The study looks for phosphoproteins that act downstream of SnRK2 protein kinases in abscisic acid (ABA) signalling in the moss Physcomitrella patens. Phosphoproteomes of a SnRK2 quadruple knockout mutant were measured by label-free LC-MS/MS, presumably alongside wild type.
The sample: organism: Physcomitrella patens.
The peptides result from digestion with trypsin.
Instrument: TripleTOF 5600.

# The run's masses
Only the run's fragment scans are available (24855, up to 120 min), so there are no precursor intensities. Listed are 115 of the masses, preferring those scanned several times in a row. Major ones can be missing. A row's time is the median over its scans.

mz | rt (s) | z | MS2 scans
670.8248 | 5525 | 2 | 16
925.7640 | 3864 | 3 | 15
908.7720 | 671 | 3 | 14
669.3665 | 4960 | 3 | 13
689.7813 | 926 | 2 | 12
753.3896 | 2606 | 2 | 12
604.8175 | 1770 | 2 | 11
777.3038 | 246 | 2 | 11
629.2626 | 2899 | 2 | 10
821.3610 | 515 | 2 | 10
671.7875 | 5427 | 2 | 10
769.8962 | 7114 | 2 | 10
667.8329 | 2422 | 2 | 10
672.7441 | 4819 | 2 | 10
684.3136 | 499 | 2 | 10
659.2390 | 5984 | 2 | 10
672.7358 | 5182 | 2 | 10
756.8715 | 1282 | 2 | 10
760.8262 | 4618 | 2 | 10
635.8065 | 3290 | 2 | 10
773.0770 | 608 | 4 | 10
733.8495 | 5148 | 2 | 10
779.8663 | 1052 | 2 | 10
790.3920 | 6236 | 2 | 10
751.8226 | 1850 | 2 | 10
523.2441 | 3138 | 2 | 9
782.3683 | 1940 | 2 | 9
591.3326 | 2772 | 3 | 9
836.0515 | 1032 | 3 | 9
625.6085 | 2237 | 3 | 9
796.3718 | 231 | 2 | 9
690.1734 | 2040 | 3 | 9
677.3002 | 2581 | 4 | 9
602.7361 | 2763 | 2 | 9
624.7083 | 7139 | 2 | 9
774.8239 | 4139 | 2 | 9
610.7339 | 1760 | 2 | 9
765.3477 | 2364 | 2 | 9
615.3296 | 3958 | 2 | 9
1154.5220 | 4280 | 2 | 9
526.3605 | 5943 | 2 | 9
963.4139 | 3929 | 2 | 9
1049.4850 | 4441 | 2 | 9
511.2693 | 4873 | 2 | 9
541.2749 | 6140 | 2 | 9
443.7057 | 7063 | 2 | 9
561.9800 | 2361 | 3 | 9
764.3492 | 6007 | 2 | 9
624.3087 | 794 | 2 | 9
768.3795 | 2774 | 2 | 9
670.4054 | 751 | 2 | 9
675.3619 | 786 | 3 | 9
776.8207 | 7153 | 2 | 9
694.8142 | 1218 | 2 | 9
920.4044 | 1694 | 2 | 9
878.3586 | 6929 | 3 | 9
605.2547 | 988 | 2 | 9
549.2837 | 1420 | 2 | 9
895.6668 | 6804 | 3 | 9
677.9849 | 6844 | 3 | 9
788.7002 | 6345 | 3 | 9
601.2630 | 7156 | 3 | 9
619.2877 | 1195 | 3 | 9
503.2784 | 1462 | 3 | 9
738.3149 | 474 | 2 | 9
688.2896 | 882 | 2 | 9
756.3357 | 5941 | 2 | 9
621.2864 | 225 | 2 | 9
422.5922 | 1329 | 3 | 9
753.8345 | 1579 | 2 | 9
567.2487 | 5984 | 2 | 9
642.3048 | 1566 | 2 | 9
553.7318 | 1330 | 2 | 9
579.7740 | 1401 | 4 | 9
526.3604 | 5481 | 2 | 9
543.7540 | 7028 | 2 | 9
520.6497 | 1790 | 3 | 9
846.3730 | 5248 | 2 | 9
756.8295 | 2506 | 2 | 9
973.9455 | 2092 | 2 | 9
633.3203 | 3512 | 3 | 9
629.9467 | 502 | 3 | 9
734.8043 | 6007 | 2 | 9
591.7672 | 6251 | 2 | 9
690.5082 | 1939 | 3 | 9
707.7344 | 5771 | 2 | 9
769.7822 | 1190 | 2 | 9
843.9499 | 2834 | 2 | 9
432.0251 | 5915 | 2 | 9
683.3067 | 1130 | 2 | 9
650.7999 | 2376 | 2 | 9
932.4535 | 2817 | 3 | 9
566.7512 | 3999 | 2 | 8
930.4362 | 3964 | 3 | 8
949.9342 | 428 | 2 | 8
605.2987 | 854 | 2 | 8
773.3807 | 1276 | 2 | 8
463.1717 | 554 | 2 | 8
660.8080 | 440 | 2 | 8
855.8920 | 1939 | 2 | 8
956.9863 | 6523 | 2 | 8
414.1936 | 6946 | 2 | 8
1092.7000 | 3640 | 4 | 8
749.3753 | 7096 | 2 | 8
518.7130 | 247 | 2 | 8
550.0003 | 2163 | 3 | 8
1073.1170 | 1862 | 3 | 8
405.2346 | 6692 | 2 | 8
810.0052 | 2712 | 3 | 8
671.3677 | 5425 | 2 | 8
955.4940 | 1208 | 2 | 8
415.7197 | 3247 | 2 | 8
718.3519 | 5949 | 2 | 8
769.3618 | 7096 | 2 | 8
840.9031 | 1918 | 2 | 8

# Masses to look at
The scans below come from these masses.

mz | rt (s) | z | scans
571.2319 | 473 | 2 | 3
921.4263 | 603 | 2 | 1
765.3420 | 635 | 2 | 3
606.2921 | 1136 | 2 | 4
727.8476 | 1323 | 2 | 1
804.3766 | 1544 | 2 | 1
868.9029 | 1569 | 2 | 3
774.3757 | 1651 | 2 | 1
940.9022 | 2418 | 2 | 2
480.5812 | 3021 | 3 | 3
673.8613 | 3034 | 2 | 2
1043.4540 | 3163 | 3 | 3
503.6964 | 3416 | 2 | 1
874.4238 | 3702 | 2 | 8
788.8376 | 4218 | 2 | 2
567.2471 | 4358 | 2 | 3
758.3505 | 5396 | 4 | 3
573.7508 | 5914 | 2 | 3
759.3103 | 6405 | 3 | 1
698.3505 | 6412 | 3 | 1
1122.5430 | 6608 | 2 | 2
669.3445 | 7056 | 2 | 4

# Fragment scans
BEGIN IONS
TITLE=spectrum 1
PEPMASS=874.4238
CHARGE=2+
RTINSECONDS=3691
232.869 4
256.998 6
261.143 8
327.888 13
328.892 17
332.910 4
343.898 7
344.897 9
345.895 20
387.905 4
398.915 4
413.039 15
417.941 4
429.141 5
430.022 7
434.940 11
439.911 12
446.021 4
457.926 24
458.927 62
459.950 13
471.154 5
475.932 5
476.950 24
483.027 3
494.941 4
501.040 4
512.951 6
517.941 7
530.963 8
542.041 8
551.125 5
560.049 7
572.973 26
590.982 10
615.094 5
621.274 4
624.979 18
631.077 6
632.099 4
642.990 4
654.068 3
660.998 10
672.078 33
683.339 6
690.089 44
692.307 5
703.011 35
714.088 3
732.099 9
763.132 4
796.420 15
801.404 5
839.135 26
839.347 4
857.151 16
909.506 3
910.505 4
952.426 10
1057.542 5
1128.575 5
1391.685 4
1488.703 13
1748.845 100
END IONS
Fragment annotation:
261.143: y2 +LE
621.274: y6
692.307: y7 +A
839.347: y8 +M[Oxidation]
952.426: y9 +L
683.339: b6
796.420: b7 +I
909.506: b8 +L
What it could be:
* DNKPDLILM[Oxidation]ASGSELE 0.85

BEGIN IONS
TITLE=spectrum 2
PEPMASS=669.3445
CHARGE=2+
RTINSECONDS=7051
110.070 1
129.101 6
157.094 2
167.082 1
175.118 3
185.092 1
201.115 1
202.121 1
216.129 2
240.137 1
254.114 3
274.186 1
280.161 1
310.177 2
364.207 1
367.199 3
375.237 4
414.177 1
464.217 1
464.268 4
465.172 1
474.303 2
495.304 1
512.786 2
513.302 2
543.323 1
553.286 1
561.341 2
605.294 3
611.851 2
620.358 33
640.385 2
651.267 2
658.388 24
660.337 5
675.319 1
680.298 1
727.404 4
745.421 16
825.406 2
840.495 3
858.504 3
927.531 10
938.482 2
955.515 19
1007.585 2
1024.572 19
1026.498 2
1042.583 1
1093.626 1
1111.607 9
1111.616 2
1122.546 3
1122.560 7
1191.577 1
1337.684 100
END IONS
Fragment annotation:
175.118: y1 +R
375.237: y3 +SL
474.303: y4 +V
561.341: y5 +S
658.388: y6 +P
938.482: y8 +IS[Phospho]
1122.560: y10 +PS
605.294: y11++ +S
513.302: b5
680.298: b6 +S[Phospho]
543.323: y5-H2O
640.385: y6-H2O
727.404: y7-H3PO4
364.207: y7-H3PO4++
840.495: y8-H3PO4
927.531: y9-H3PO4
464.268: y9-H3PO4++
1024.572: y10-H3PO4
512.786: y10-H3PO4++
1111.607: y11-H3PO4
1191.577: y11-H2O
620.358: prec-H3PO4++
660.337: prec-H2O++
1337.684: prec
167.082: internal SP-H2O
185.092: internal SP
465.172: internal PSIS[Phospho]
What it could be:
* KSPSIS[Phospho]PSVSLR 0.70
* KSPS[Phospho]ISPSVSLR 0.25

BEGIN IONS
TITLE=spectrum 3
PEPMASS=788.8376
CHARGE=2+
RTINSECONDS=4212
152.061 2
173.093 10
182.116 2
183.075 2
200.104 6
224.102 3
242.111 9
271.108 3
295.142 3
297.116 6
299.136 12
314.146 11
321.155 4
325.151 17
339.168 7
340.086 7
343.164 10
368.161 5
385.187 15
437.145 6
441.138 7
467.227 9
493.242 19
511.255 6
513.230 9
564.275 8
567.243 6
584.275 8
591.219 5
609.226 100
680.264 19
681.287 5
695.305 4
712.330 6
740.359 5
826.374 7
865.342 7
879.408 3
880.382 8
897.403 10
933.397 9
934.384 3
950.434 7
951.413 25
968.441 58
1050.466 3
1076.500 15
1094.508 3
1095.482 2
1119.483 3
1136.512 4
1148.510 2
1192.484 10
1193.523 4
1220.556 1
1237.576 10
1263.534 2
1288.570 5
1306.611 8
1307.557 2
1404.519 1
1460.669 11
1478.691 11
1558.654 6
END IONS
Fragment annotation:
173.093: y2 +PG
340.086: y3 +S[Phospho]
441.138: y4 +T
609.226: y6 +PA
680.264: y7 +A
865.342: y9 +NA
1192.484: y12 +PTE
1263.534: y13 +A
200.104: b2 +AQ
314.146: b3 +N
385.187: b4 +A
712.330: b7 +PTE
826.374: b8 +N
897.403: b9 +A
968.441: b10 +A
1136.512: b12 +PA
1237.576: b13 +T
242.111: y3-H3PO4
343.164: y4-H3PO4
511.255: y6-H3PO4
591.219: y6-H2O
1094.508: y12-H3PO4
183.075: b2-NH3
297.116: b3-NH3
368.161: b4-NH3
695.305: b7-NH3
879.408: b9-H2O
880.382: b9-NH3
950.434: b10-H2O
951.413: b10-NH3
1220.556: b13-NH3
1306.611: b14-H3PO4
437.145: internal PATS[Phospho]
513.230: internal PTENA
What it could be:
* AQNAPTENAAPATS[Phospho]PG 0.99

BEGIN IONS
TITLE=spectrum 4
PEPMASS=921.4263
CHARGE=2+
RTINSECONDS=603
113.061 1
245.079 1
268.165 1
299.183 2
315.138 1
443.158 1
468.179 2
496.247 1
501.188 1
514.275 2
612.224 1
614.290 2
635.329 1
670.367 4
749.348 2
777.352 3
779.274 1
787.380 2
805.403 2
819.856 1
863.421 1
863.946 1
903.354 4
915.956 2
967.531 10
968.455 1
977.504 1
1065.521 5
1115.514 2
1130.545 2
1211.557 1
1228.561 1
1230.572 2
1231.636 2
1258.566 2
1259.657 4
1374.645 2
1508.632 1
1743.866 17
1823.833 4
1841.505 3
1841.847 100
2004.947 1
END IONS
Fragment annotation:
968.455: y9
1065.521: y10 +P
1228.561: y11 +Y
614.290: b6
777.352: b7 +Y
819.856: b15++
670.367: y7-H3PO4
863.421: y8-H2O
967.531: y10-H3PO4
1211.557: y11-NH3
1259.657: y12-H3PO4
1374.645: y13-H3PO4
787.380: y15-H3PO4++
749.348: a7
1841.847: prec
What it could be:
* GLQADEYPSLRPSGS[Phospho]GK 0.60
* GLQADEYPSLRPS[Phospho]GSGK 0.35

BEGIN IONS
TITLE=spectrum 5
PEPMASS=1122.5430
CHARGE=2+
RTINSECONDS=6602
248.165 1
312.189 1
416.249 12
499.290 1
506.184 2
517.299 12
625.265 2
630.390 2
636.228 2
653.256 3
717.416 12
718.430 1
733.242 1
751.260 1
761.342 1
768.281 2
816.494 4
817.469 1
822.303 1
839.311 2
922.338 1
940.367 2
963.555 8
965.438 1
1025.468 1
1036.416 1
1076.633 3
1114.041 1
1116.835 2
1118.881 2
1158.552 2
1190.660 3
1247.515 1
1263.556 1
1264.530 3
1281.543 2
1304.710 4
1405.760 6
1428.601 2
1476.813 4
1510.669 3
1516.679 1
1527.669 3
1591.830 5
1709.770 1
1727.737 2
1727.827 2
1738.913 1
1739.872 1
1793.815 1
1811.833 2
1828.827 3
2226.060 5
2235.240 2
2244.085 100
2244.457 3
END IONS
Fragment annotation:
248.165: y2 +TK
416.249: y4 +PA
517.299: y5 +T
630.390: y6 +I
717.416: y7 +S
816.494: y8 +V
963.555: y9 +F
1076.633: y10 +L
1190.660: y11 +N
1304.710: y12 +N
1405.760: y13 +T
1476.813: y14 +A
1591.830: y15 +D
1738.913: y16 +F
506.184: b4
653.256: b5 +F
768.281: b6 +D
839.311: b7 +A
940.367: b8 +T
1281.543: b11 +NNL
1428.601: b12 +F
1527.669: b13 +V
1828.827: b16 +SIT
499.290: y5-H2O
636.228: b5-NH3
751.260: b6-NH3
822.303: b7-NH3
1036.416: b9-H2O
1264.530: b11-NH3
1510.669: b13-NH3
1709.770: b15-H2O
1811.833: b16-NH3
1114.041: prec-NH3++
2244.085: prec
312.189: internal ITP
What it could be:
* FEDNFDATNNLFVSITPATK 0.99

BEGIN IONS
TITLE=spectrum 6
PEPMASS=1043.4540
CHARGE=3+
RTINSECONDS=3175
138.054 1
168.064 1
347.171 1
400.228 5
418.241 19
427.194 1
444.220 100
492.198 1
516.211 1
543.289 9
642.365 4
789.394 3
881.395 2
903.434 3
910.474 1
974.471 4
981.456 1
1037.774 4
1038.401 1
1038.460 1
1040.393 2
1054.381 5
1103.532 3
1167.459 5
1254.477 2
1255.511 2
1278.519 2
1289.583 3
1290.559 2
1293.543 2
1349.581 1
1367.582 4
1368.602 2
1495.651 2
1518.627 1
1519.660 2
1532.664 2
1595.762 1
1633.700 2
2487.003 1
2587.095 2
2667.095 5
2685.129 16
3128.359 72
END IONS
Fragment annotation:
347.171: y3 +GDR
444.220: y4 +P
543.289: y5 +V
642.365: y6 +V
789.394: y7 +M[Oxidation]
903.434: y8 +N
974.471: y9 +A
1103.532: y10 +E
1289.583: y12 +GE
1532.664: y14 +DQ
1633.700: y15 +T
881.395: y16++ +Q
981.456: y18++ +SI
1054.381: b8
1167.459: b9 +L
1254.477: b10 +S
1367.582: b11 +I
1495.651: b12 +Q
2487.003: b21
2685.129: b23 +VV
427.194: y4-NH3
910.474: y9-CH4SO
1349.581: b11-H2O
2667.095: b23-H2O
1037.774: prec-NH3+++
3128.359: prec
What it could be:
* TTDC[Glutathione]TGGILSIQTDQGEEANM[Oxidation]VVPGDR 0.80

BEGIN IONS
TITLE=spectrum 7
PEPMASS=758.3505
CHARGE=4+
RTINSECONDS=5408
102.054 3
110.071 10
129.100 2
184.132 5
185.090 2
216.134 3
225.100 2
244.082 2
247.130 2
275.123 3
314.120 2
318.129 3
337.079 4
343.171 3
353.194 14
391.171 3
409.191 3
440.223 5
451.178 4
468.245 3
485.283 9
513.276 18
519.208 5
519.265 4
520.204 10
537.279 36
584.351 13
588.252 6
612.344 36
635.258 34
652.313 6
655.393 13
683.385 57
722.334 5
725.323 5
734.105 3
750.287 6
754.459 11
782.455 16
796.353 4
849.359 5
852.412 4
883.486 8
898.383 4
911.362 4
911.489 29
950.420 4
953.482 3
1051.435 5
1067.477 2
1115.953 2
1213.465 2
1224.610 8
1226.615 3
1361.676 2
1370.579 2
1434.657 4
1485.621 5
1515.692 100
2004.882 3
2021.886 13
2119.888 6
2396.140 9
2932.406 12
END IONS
Fragment annotation:
451.178: y3 +HS[Phospho]K
635.258: y5 +PS
318.129: y5++
750.287: y6 +D
849.359: y7 +V
1051.435: y9 +TT
2119.888: y19
343.171: b3 +RGE
513.276: b5 +GL
612.344: b6 +V
683.385: b7 +A
782.455: b8 +V
911.489: b9 +E
1224.610: b12 +PTD
1361.676: b13 +H
2396.140: b23
216.134: y2-H3PO4
353.194: y3-H3PO4
440.223: y4-H3PO4
537.279: y5-H3PO4
652.313: y6-H3PO4
852.412: y8-H3PO4
953.482: y9-H3PO4
1434.657: y14-H3PO4
2021.886: y19-H3PO4
1115.953: y20-H2O++
485.283: a5
584.351: a6
655.393: a7
754.459: a8
1515.692: prec++
185.090: internal PS
225.100: internal SH
247.130: internal HH-CO
275.123: internal HH
588.252: internal PTDHH
102.054: Imm-E
110.071: Imm-H
What it could be:
* RGEGLVAVEPTDHHHADGTTTVDPSHS[Phospho]K 0.90
* RGEGLVAVEPTDHHHADGTTTVDPS[Phospho]HSK 0.10

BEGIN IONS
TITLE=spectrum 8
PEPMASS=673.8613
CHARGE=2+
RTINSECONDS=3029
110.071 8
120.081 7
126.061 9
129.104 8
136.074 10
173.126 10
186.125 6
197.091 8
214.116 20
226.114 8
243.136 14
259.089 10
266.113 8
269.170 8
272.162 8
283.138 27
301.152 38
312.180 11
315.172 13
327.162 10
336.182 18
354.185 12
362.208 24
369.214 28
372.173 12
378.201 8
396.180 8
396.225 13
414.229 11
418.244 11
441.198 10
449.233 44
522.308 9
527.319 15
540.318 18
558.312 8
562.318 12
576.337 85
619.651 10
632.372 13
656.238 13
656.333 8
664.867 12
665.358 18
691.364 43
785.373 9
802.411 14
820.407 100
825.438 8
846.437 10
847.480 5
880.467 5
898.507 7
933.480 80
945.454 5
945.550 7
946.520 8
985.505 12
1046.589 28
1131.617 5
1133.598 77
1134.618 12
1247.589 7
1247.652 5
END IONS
Fragment annotation:
362.208: y3 +TNK
449.233: y4 +S
562.318: y5 +I
691.364: y6 +E
820.407: y7 +E
933.480: y8 +I
1046.589: y9 +L
1133.598: y10 +S
1247.652: y11 +N
214.116: b2 +VN
301.152: b3 +S
414.229: b4 +L
527.319: b5 +I
985.505: b9
558.312: y10-H2O++
197.091: b2-NH3
283.138: b3-H2O
396.225: b4-H2O
880.467: b8-H2O
186.125: a2
664.867: prec-H2O++
665.358: prec-NH3++
What it could be:
* VNSLIEEISTNK 0.99

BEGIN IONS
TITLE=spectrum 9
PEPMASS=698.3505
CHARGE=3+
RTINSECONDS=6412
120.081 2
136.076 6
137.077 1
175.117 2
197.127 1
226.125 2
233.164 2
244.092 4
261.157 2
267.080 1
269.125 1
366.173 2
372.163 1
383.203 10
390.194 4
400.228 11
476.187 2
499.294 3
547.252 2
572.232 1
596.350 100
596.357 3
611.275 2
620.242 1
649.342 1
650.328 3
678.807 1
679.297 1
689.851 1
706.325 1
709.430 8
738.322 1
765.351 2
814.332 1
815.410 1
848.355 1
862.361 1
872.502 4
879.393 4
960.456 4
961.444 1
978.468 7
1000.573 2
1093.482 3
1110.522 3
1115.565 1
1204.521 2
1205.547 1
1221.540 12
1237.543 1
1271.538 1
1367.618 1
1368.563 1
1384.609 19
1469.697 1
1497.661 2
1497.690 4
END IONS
Fragment annotation:
175.117: y1 +R
400.228: y3 +PQ
499.294: y4 +V
596.350: y5 +P
709.430: y6 +I
872.502: y7 +Y
1000.573: y8 +Q
1115.565: y9 +D
261.157: b2 +IF
650.328: b5 +ELM[Oxidation]
765.351: b6 +D
879.393: b7 +N
978.468: b8 +V
1093.482: b9 +D
1221.540: b10 +Q
1384.609: b11 +Y
1497.690: b12 +I
383.203: y3-NH3
862.361: b7-NH3
960.456: b8-H2O
961.444: b8-NH3
1204.521: b10-NH3
233.164: a2
1469.697: a12
197.127: internal PV
244.092: internal DQ
120.081: Imm-F
136.076: Imm-Y
137.077: Imm-Y iso1
What it could be:
* IFELM[Oxidation]DNVDQYIPVPQR 0.99

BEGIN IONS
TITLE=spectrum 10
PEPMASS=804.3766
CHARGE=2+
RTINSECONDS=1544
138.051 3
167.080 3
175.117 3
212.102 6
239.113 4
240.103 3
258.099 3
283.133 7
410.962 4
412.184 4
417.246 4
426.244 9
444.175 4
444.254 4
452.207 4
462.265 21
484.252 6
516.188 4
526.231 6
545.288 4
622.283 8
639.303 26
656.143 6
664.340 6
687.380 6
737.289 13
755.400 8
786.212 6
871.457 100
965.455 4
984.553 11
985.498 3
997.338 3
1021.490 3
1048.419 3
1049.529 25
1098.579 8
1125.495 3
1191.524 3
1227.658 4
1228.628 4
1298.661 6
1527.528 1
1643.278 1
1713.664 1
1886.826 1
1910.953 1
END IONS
Fragment annotation:
175.117: y1 +R
417.246: y3 +LE
687.380: y6 +AAQ
871.457: y8 +PS
984.553: y9 +L
1098.579: y10 +N
1298.661: y12 +AE
737.289: b7
1191.524: b12
212.102: b3-H3PO4
412.184: b5-H3PO4
526.231: b6-H3PO4
639.303: b7-H3PO4
965.455: b11-H3PO4
755.400: prec-H3PO4++
What it could be:
* AAS[Phospho]AENLPSAAQLER 0.99

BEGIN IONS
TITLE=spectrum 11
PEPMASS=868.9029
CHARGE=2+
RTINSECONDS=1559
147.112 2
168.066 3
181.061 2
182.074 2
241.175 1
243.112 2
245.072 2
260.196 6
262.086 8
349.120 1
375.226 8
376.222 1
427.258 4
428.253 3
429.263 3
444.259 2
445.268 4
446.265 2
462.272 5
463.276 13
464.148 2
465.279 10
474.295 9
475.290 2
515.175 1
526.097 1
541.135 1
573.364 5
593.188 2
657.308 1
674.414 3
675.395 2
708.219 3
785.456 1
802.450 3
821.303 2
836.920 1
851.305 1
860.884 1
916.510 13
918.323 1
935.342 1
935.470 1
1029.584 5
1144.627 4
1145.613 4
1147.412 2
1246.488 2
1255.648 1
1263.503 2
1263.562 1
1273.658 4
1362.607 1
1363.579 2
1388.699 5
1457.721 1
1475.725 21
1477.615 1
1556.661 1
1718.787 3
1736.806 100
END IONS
Fragment annotation:
147.112: y1 +K
260.196: y2 +L
375.226: y3 +D
474.295: y4 +V
573.364: y5 +V
674.414: y6 +T
916.510: y8 +NQ
1029.584: y9 +I
1144.627: y10 +D
1273.658: y11 +E
1388.699: y12 +D
1475.725: y13 +S
262.086: b2 +NM[Oxidation]
349.120: b3 +S
464.148: b4 +D
593.188: b5 +E
708.219: b6 +D
821.303: b7 +I
935.342: b8 +N
1263.503: b11 +QTV
1362.607: b12 +V
1477.615: b13 +D
1255.648: y11-H2O
1457.721: y13-H2O
918.323: b8-NH3
1147.412: b10-NH3
1246.488: b11-NH3
1736.806: prec
427.258: internal VVDL
428.253: internal QTVV
What it could be:
* NM[Oxidation]SDEDINQTVVDLK 0.99

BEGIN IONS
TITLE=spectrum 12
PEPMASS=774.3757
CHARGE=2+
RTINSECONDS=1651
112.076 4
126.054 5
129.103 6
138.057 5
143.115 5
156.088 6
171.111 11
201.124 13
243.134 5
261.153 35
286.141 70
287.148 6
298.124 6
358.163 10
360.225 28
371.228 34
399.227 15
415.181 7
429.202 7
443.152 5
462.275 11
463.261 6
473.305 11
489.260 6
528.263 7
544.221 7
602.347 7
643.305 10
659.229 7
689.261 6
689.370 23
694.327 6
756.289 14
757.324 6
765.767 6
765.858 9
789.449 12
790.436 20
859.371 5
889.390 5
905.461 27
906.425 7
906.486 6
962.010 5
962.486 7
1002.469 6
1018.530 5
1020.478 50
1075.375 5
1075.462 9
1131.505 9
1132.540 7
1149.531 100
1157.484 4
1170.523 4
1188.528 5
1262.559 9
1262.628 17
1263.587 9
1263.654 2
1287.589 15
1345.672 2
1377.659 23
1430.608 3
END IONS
Fragment annotation:
261.153: y3 +GGK
360.225: y4 +V
473.305: y5 +I
602.347: y6 +E
689.370: y7 +S
790.436: y8 +T
905.461: y9 +D
1020.478: y10 +D
1149.531: y11 +Q[Deamidated]
1262.628: y12 +I
1377.659: y13 +D
171.111: b2 +VA
286.141: b3 +D
399.227: b4 +I
528.263: b5 +Q[Deamidated]
643.305: b6 +D
859.371: b8 +DT
1075.462: b10 +SE
1188.528: b11 +I
1287.589: b12 +V
129.103: y1-H2O
1002.469: y10-H2O
1131.505: y11-H2O
1170.523: b11-H2O
143.115: a2
371.228: a4
765.858: prec-NH3++
243.134: internal IQ[Deamidated]
358.163: internal DIQ[Deamidated]
429.202: internal ADIQ[Deamidated]
What it could be:
* VADIQ[Deamidated]DDTSEIVGGK 0.99

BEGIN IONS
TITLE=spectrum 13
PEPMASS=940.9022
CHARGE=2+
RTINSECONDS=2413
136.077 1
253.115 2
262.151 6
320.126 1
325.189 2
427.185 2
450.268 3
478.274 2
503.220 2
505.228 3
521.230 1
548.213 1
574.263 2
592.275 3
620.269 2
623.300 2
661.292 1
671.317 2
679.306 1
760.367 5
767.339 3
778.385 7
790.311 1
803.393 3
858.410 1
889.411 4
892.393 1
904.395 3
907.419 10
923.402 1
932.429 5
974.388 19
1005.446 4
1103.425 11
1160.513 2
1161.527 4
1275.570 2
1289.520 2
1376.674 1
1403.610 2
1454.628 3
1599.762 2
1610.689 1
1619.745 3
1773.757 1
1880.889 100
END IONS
Fragment annotation:
253.115: y2 +YA
427.185: y4 +SS
623.300: y6 +PV
790.311: y7 +S[Phospho]
974.388: y9 +PS
1103.425: y10 +E
1289.520: y12 +SV
521.230: b6
592.275: b7 +A
679.306: b8 +S
778.385: b9 +V
907.419: b10 +E
1454.628: b15
1005.446: y10-H3PO4
503.220: b6-H2O
574.263: b7-H2O
661.292: b8-H2O
760.367: b9-H2O
889.411: b10-H2O
1160.513: b13-H3PO4
1610.689: b17-H2O
1773.757: b18-H2O
548.213: internal PSS[Phospho]PV
136.077: Imm-Y
What it could be:
* FGASSAASVEPSS[Phospho]PVSSYA 0.90
* FGASSAASVEPS[Phospho]SPVSSYA 0.10

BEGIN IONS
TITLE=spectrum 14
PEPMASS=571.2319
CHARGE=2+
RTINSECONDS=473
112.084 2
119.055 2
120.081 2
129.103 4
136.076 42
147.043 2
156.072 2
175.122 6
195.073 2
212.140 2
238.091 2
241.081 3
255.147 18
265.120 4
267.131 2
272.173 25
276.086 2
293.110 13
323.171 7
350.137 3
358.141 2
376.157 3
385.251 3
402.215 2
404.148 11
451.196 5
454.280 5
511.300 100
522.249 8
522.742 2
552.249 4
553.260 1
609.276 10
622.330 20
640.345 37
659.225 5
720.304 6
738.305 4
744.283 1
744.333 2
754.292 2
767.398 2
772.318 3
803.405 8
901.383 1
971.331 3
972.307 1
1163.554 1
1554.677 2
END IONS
Fragment annotation:
175.122: y1 +R
272.173: y2 +P
385.251: y3 +L
552.249: y4 +S[Phospho]
609.276: y5 +G
738.305: y6 +E
901.383: y7 +Y
451.196: y7++
241.081: b2 +[Gln->pyro-Glu]-QE
404.148: b3 +Y
255.147: y2-NH3
454.280: y4-H3PO4
511.300: y5-H3PO4
640.345: y6-H3PO4
720.304: y6-H2O
803.405: y7-H3PO4
659.225: b6-H3PO4
772.318: b7-H3PO4
376.157: a3
522.249: prec-H3PO4++
350.137: internal YEG
136.076: Imm-Y
What it could be:
* [Gln->pyro-Glu]-QEYEGS[Phospho]LPR 0.99

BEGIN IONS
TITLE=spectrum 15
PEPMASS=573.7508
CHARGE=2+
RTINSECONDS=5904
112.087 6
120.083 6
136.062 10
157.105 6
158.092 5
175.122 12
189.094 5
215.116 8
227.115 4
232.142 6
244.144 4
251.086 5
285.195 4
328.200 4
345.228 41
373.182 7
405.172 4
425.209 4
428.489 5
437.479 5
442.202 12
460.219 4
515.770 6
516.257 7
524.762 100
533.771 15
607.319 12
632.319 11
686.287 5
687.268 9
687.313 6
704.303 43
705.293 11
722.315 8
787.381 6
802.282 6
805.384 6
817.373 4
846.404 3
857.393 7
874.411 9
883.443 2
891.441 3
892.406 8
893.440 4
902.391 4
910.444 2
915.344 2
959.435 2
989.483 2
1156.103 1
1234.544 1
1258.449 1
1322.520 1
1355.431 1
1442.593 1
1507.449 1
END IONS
Fragment annotation:
175.122: y1 +R
232.142: y2 +G
345.228: y3 +L
607.319: y5 +FD
244.144: b2 +RS
373.182: b3 +E
802.282: b6 +S[Phospho]FD
915.344: b7 +L
158.092: y1-NH3
215.116: y2-NH3
328.200: y3-NH3
805.384: y7-H3PO4
892.406: y8-H3PO4
227.115: b2-NH3
442.202: b4-H3PO4
704.303: b6-H3PO4
817.373: b7-H3PO4
874.411: b8-H3PO4
524.762: prec-H3PO4++
112.087: Imm-R-NH3
120.083: Imm-F
What it could be:
* RSES[Phospho]FDLGR 0.99

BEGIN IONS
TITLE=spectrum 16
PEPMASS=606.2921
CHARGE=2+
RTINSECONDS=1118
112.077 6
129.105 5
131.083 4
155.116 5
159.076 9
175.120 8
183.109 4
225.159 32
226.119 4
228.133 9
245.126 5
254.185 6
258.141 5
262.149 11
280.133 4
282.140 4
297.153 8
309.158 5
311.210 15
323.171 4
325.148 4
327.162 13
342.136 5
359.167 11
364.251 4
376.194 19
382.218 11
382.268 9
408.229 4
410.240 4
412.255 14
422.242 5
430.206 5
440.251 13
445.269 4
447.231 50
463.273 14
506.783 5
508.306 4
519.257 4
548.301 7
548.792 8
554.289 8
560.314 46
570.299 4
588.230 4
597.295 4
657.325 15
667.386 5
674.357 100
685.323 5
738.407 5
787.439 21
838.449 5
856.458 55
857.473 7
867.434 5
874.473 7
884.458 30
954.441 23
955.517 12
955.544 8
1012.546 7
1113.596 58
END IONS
Fragment annotation:
175.120: y1 +R
262.149: y2 +S
376.194: y3 +N
447.231: y4 +A
560.314: y5 +L
674.357: y6 +N
787.439: y7 +L
954.441: y8 +S[Phospho]
159.076: b2 +TG
258.141: b3 +V
245.126: y2-NH3
359.167: y3-NH3
430.206: y4-NH3
657.325: y6-NH3
856.458: y8-H3PO4
955.544: y9-H3PO4
1012.546: y10-H3PO4
506.783: y10-H3PO4++
327.162: b4-H3PO4
440.251: b5-H3PO4
554.289: b6-H3PO4
667.386: b7-H3PO4
738.407: b8-H3PO4
131.083: a2
597.295: prec-H2O++
228.133: internal LN
412.255: internal LNLA
What it could be:
* TGVS[Phospho]LNLANSR 0.99

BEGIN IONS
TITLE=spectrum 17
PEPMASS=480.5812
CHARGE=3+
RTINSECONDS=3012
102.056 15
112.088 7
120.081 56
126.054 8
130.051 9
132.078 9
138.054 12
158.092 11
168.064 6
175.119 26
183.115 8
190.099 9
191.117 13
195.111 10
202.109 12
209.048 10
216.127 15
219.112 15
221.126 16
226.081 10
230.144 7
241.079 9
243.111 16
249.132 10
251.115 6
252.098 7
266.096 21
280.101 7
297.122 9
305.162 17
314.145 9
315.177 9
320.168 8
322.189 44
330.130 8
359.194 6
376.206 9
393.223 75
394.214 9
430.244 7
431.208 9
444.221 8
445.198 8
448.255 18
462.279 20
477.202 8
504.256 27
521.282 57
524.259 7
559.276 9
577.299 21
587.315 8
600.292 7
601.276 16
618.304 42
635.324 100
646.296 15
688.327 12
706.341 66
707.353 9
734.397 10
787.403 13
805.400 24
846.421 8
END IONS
Fragment annotation:
175.119: y1 +R
322.189: y2 +F
393.223: y3 +A
521.282: y4 +Q
635.324: y5 +N
734.397: y6 +V
448.255: b4
577.299: b5 +E
706.341: b6 +E
805.400: b7 +V
524.259: b9++ +NQ
158.092: y1-NH3
305.162: y2-NH3
504.256: y4-NH3
618.304: y5-NH3
430.244: b4-H2O
688.327: b6-H2O
787.403: b7-H2O
191.117: internal FA-CO
219.112: internal FA
243.111: internal NQ
314.145: internal NQA
330.130: internal AEE
102.056: Imm-E
112.088: Imm-R-NH3
120.081: Imm-F
What it could be:
* KTFAEEVNQAFR 0.99

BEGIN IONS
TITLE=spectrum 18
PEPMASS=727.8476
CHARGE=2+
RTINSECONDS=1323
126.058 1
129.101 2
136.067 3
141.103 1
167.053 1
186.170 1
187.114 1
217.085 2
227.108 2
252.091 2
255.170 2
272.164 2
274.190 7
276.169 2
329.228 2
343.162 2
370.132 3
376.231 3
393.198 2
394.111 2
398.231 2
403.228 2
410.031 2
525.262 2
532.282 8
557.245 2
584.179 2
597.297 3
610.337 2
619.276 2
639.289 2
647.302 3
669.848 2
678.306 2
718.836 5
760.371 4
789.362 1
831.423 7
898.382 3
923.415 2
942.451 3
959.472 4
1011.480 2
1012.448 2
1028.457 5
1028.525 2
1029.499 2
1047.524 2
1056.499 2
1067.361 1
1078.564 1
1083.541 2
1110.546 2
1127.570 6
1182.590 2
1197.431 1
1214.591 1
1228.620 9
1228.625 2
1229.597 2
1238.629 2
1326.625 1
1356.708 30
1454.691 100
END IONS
Fragment annotation:
274.190: y2 +VR
403.228: y3 +E
532.282: y4 +E
647.302: y5 +D
760.371: y6 +L
831.423: y7 +A
959.472: y8 +Q
923.415: b8
942.451: y8-NH3
1127.570: y10-H3PO4
1228.620: y11-H3PO4
1083.541: b10-H3PO4
1182.590: b11-H3PO4
718.836: prec-H2O++
1454.691: prec
What it could be:
* KTVS[Phospho]QALDEEVR 0.90
* KT[Phospho]VSQALDEEVR 0.10

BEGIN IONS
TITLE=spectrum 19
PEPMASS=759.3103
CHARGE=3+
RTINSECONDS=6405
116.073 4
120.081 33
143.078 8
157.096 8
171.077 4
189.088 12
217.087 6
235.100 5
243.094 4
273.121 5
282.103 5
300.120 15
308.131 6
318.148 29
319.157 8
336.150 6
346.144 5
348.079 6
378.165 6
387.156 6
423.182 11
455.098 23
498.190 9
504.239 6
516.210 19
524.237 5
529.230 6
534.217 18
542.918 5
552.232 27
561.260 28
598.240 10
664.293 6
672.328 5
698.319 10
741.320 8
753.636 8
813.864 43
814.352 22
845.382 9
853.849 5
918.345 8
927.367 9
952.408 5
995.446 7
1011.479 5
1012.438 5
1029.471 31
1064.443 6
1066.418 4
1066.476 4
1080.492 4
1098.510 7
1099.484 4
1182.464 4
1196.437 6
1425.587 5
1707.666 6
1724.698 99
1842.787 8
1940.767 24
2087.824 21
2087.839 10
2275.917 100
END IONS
Fragment annotation:
319.157: y3 +GDK
504.239: y5 +NA
561.260: y6 +G
698.319: y7 +H
845.382: y8 +F
1029.471: y10 +PS
1425.587: y13 +TQS[Phospho]
1724.698: y16 +PSD
927.367: y17++ +E
1940.767: y18 +S
2087.839: y19 +F
189.088: b2 +ST
336.150: b3 +F
423.182: b4 +S
552.232: b5 +E
952.408: b9
1011.479: y10-H2O
1012.438: y10-NH3
1098.510: y11-H3PO4
664.293: y13-H3PO4++
1707.666: y16-NH3
813.864: y16-H3PO4++
853.849: y16-H2O++
1842.787: y18-H3PO4
995.446: y19-H3PO4++
171.077: b2-H2O
318.148: b3-H2O
534.217: b5-H2O
524.237: a5
753.636: prec-NH3+++
2275.917: prec
300.120: internal PSD
120.081: Imm-F
What it could be:
* STFSEPSDTQS[Phospho]PSFHGNAGDK 0.95

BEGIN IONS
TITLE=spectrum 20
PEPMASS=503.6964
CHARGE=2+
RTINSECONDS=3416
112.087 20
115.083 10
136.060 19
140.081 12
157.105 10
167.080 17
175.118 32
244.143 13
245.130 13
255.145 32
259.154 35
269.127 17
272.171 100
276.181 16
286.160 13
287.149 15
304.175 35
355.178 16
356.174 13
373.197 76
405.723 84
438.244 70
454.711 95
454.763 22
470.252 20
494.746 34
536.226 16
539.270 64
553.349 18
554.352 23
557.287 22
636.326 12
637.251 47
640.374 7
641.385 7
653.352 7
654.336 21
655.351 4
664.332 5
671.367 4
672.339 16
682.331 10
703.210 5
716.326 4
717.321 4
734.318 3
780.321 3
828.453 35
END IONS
Fragment annotation:
175.118: y1 +R
272.171: y2 +P
536.226: y4 +PS[Phospho]
304.175: b2 +RF
255.145: y2-NH3
438.244: y4-H3PO4
287.149: b2-NH3
373.197: b3-H3PO4
470.252: b4-H3PO4
637.251: b5-H3PO4
276.181: a2
454.711: prec-H3PO4++
112.087: Imm-R-NH3
What it could be:
* RFS[Phospho]PS[Phospho]PR 0.90

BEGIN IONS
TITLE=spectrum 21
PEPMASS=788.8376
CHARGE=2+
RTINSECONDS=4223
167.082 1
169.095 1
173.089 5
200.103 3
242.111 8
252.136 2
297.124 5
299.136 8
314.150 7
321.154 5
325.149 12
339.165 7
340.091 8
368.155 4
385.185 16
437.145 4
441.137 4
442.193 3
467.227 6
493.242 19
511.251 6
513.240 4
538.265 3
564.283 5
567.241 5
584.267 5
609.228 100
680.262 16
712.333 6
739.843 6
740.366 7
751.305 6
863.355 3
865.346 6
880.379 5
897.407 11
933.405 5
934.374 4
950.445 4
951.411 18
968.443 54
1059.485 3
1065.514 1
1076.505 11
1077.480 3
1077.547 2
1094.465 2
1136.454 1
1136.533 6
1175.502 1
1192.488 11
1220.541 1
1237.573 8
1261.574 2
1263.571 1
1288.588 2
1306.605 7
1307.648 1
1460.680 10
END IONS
Same precursor as scan 3 and at about the same time. Shared peaks include that scan's b13, y2, y3, y4, y6, y7, y9 and y12.
Fragment annotation:
173.089: y2 +PG
340.091: y3 +S[Phospho]
441.137: y4 +T
609.228: y6 +PA
680.262: y7 +A
751.305: y8 +A
865.346: y9 +N
1192.488: y12 +PTE
200.103: b2 +AQ
314.150: b3 +N
385.185: b4 +A
712.333: b7 +PTE
897.407: b9 +NA
968.443: b10 +A
1065.514: b11 +P
1136.533: b12 +A
1237.573: b13 +T
242.111: y3-H3PO4
511.251: y6-H3PO4
297.124: b3-NH3
368.155: b4-NH3
880.379: b9-NH3
950.445: b10-H2O
951.411: b10-NH3
1220.541: b13-NH3
1306.605: b14-H3PO4
739.843: prec-H3PO4++
169.095: internal AP
437.145: internal PATS[Phospho]
442.193: internal PTEN
584.267: internal PTENAA
What it could be:
* AQNAPTENAAPATS[Phospho]PG 0.99

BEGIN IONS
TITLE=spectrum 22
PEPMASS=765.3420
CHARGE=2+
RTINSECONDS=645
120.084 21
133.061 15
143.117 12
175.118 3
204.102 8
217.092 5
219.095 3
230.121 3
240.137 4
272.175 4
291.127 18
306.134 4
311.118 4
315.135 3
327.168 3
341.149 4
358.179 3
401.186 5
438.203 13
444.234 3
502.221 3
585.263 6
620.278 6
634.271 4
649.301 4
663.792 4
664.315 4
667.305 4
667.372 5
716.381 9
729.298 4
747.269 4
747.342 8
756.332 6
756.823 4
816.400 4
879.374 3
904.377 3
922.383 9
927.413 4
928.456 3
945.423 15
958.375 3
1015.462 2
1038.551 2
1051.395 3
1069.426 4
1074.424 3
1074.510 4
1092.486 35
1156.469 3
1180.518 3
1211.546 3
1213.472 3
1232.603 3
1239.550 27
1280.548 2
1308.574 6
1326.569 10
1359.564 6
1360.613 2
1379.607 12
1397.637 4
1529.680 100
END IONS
Fragment annotation:
133.061: y1 +N
204.102: y2 +A
291.127: y3 +S
438.203: y4 +F
585.263: y5 +F
958.375: y8 +DEE
1359.564: y12
945.423: b9
1092.486: b10 +F
1239.550: b11 +F
620.278: b11++
1326.569: b12 +S
663.792: b12++
1397.637: b13 +A
1069.426: y9-NH3
240.137: b3-H2O
927.413: b9-H2O
1308.574: b12-H2O
1379.607: b13-H2O
143.117: a2
756.332: prec-H2O++
756.823: prec-NH3++
1529.680: prec
What it could be:
* AVSGEKDEEFFSAN 0.99

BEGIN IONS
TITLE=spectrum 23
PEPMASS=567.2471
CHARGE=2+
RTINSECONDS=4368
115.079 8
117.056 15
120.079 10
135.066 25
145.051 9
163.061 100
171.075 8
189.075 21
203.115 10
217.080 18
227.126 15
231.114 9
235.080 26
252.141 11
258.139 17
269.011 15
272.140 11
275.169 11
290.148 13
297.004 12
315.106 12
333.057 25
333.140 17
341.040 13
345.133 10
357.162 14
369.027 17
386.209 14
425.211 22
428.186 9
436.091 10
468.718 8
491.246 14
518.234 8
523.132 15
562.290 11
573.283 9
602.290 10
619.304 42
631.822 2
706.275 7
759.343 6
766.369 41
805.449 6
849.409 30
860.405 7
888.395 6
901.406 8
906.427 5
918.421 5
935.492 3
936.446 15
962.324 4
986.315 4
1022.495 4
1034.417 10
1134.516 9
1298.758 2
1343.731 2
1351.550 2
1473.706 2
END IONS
Fragment annotation:
275.169: y2 +QK
491.246: y4 +SE
619.304: y6 +GA
766.369: y7 +F
1034.417: y9 +ST[Phospho]
849.409: y8-H3PO4
425.211: y8-H3PO4++
936.446: y9-H3PO4
468.718: y9-H3PO4++
120.079: Imm-F
What it could be:
* VST[Phospho]FGASEQK 0.80
* VS[Phospho]TFGASEQK 0.20

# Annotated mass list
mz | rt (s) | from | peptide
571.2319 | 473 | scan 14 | [Gln->pyro-Glu]-QEYEGS[Phospho]LPR
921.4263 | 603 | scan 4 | GLQADEYPSLRPSGS[Phospho]GK (site uncertain)
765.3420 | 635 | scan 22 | AVSGEKDEEFFSAN
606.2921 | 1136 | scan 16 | TGVS[Phospho]LNLANSR
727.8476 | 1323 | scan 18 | KTVS[Phospho]QALDEEVR (site uncertain)
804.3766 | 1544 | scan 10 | AAS[Phospho]AENLPSAAQLER
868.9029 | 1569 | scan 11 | NM[Oxidation]SDEDINQTVVDLK
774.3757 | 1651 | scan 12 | VADIQ[Deamidated]DDTSEIVGGK
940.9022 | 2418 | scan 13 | FGASSAASVEPSS[Phospho]PVSSYA (site uncertain)
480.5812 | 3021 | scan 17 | KTFAEEVNQAFR
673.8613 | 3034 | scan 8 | VNSLIEEISTNK
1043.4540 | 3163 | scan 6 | TTDC[Glutathione]TGGILSIQTDQGEEANM[Oxidation]VVPGDR (uncertain)
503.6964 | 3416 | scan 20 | RFS[Phospho]PS[Phospho]PR
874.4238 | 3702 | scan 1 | DNKPDLILM[Oxidation]ASGSELE
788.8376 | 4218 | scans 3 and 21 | AQNAPTENAAPATS[Phospho]PG
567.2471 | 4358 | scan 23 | VST[Phospho]FGASEQK (site uncertain)
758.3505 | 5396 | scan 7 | RGEGLVAVEPTDHHHADGTTTVDPSHS[Phospho]K (site uncertain)
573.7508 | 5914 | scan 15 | RSES[Phospho]FDLGR
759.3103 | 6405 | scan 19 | STFSEPSDTQS[Phospho]PSFHGNAGDK
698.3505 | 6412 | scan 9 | IFELM[Oxidation]DNVDQYIPVPQR
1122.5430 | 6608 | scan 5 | FEDNFDATNNLFVSITPATK
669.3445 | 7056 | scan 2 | KSPSIS[Phospho]PSVSLR (site uncertain)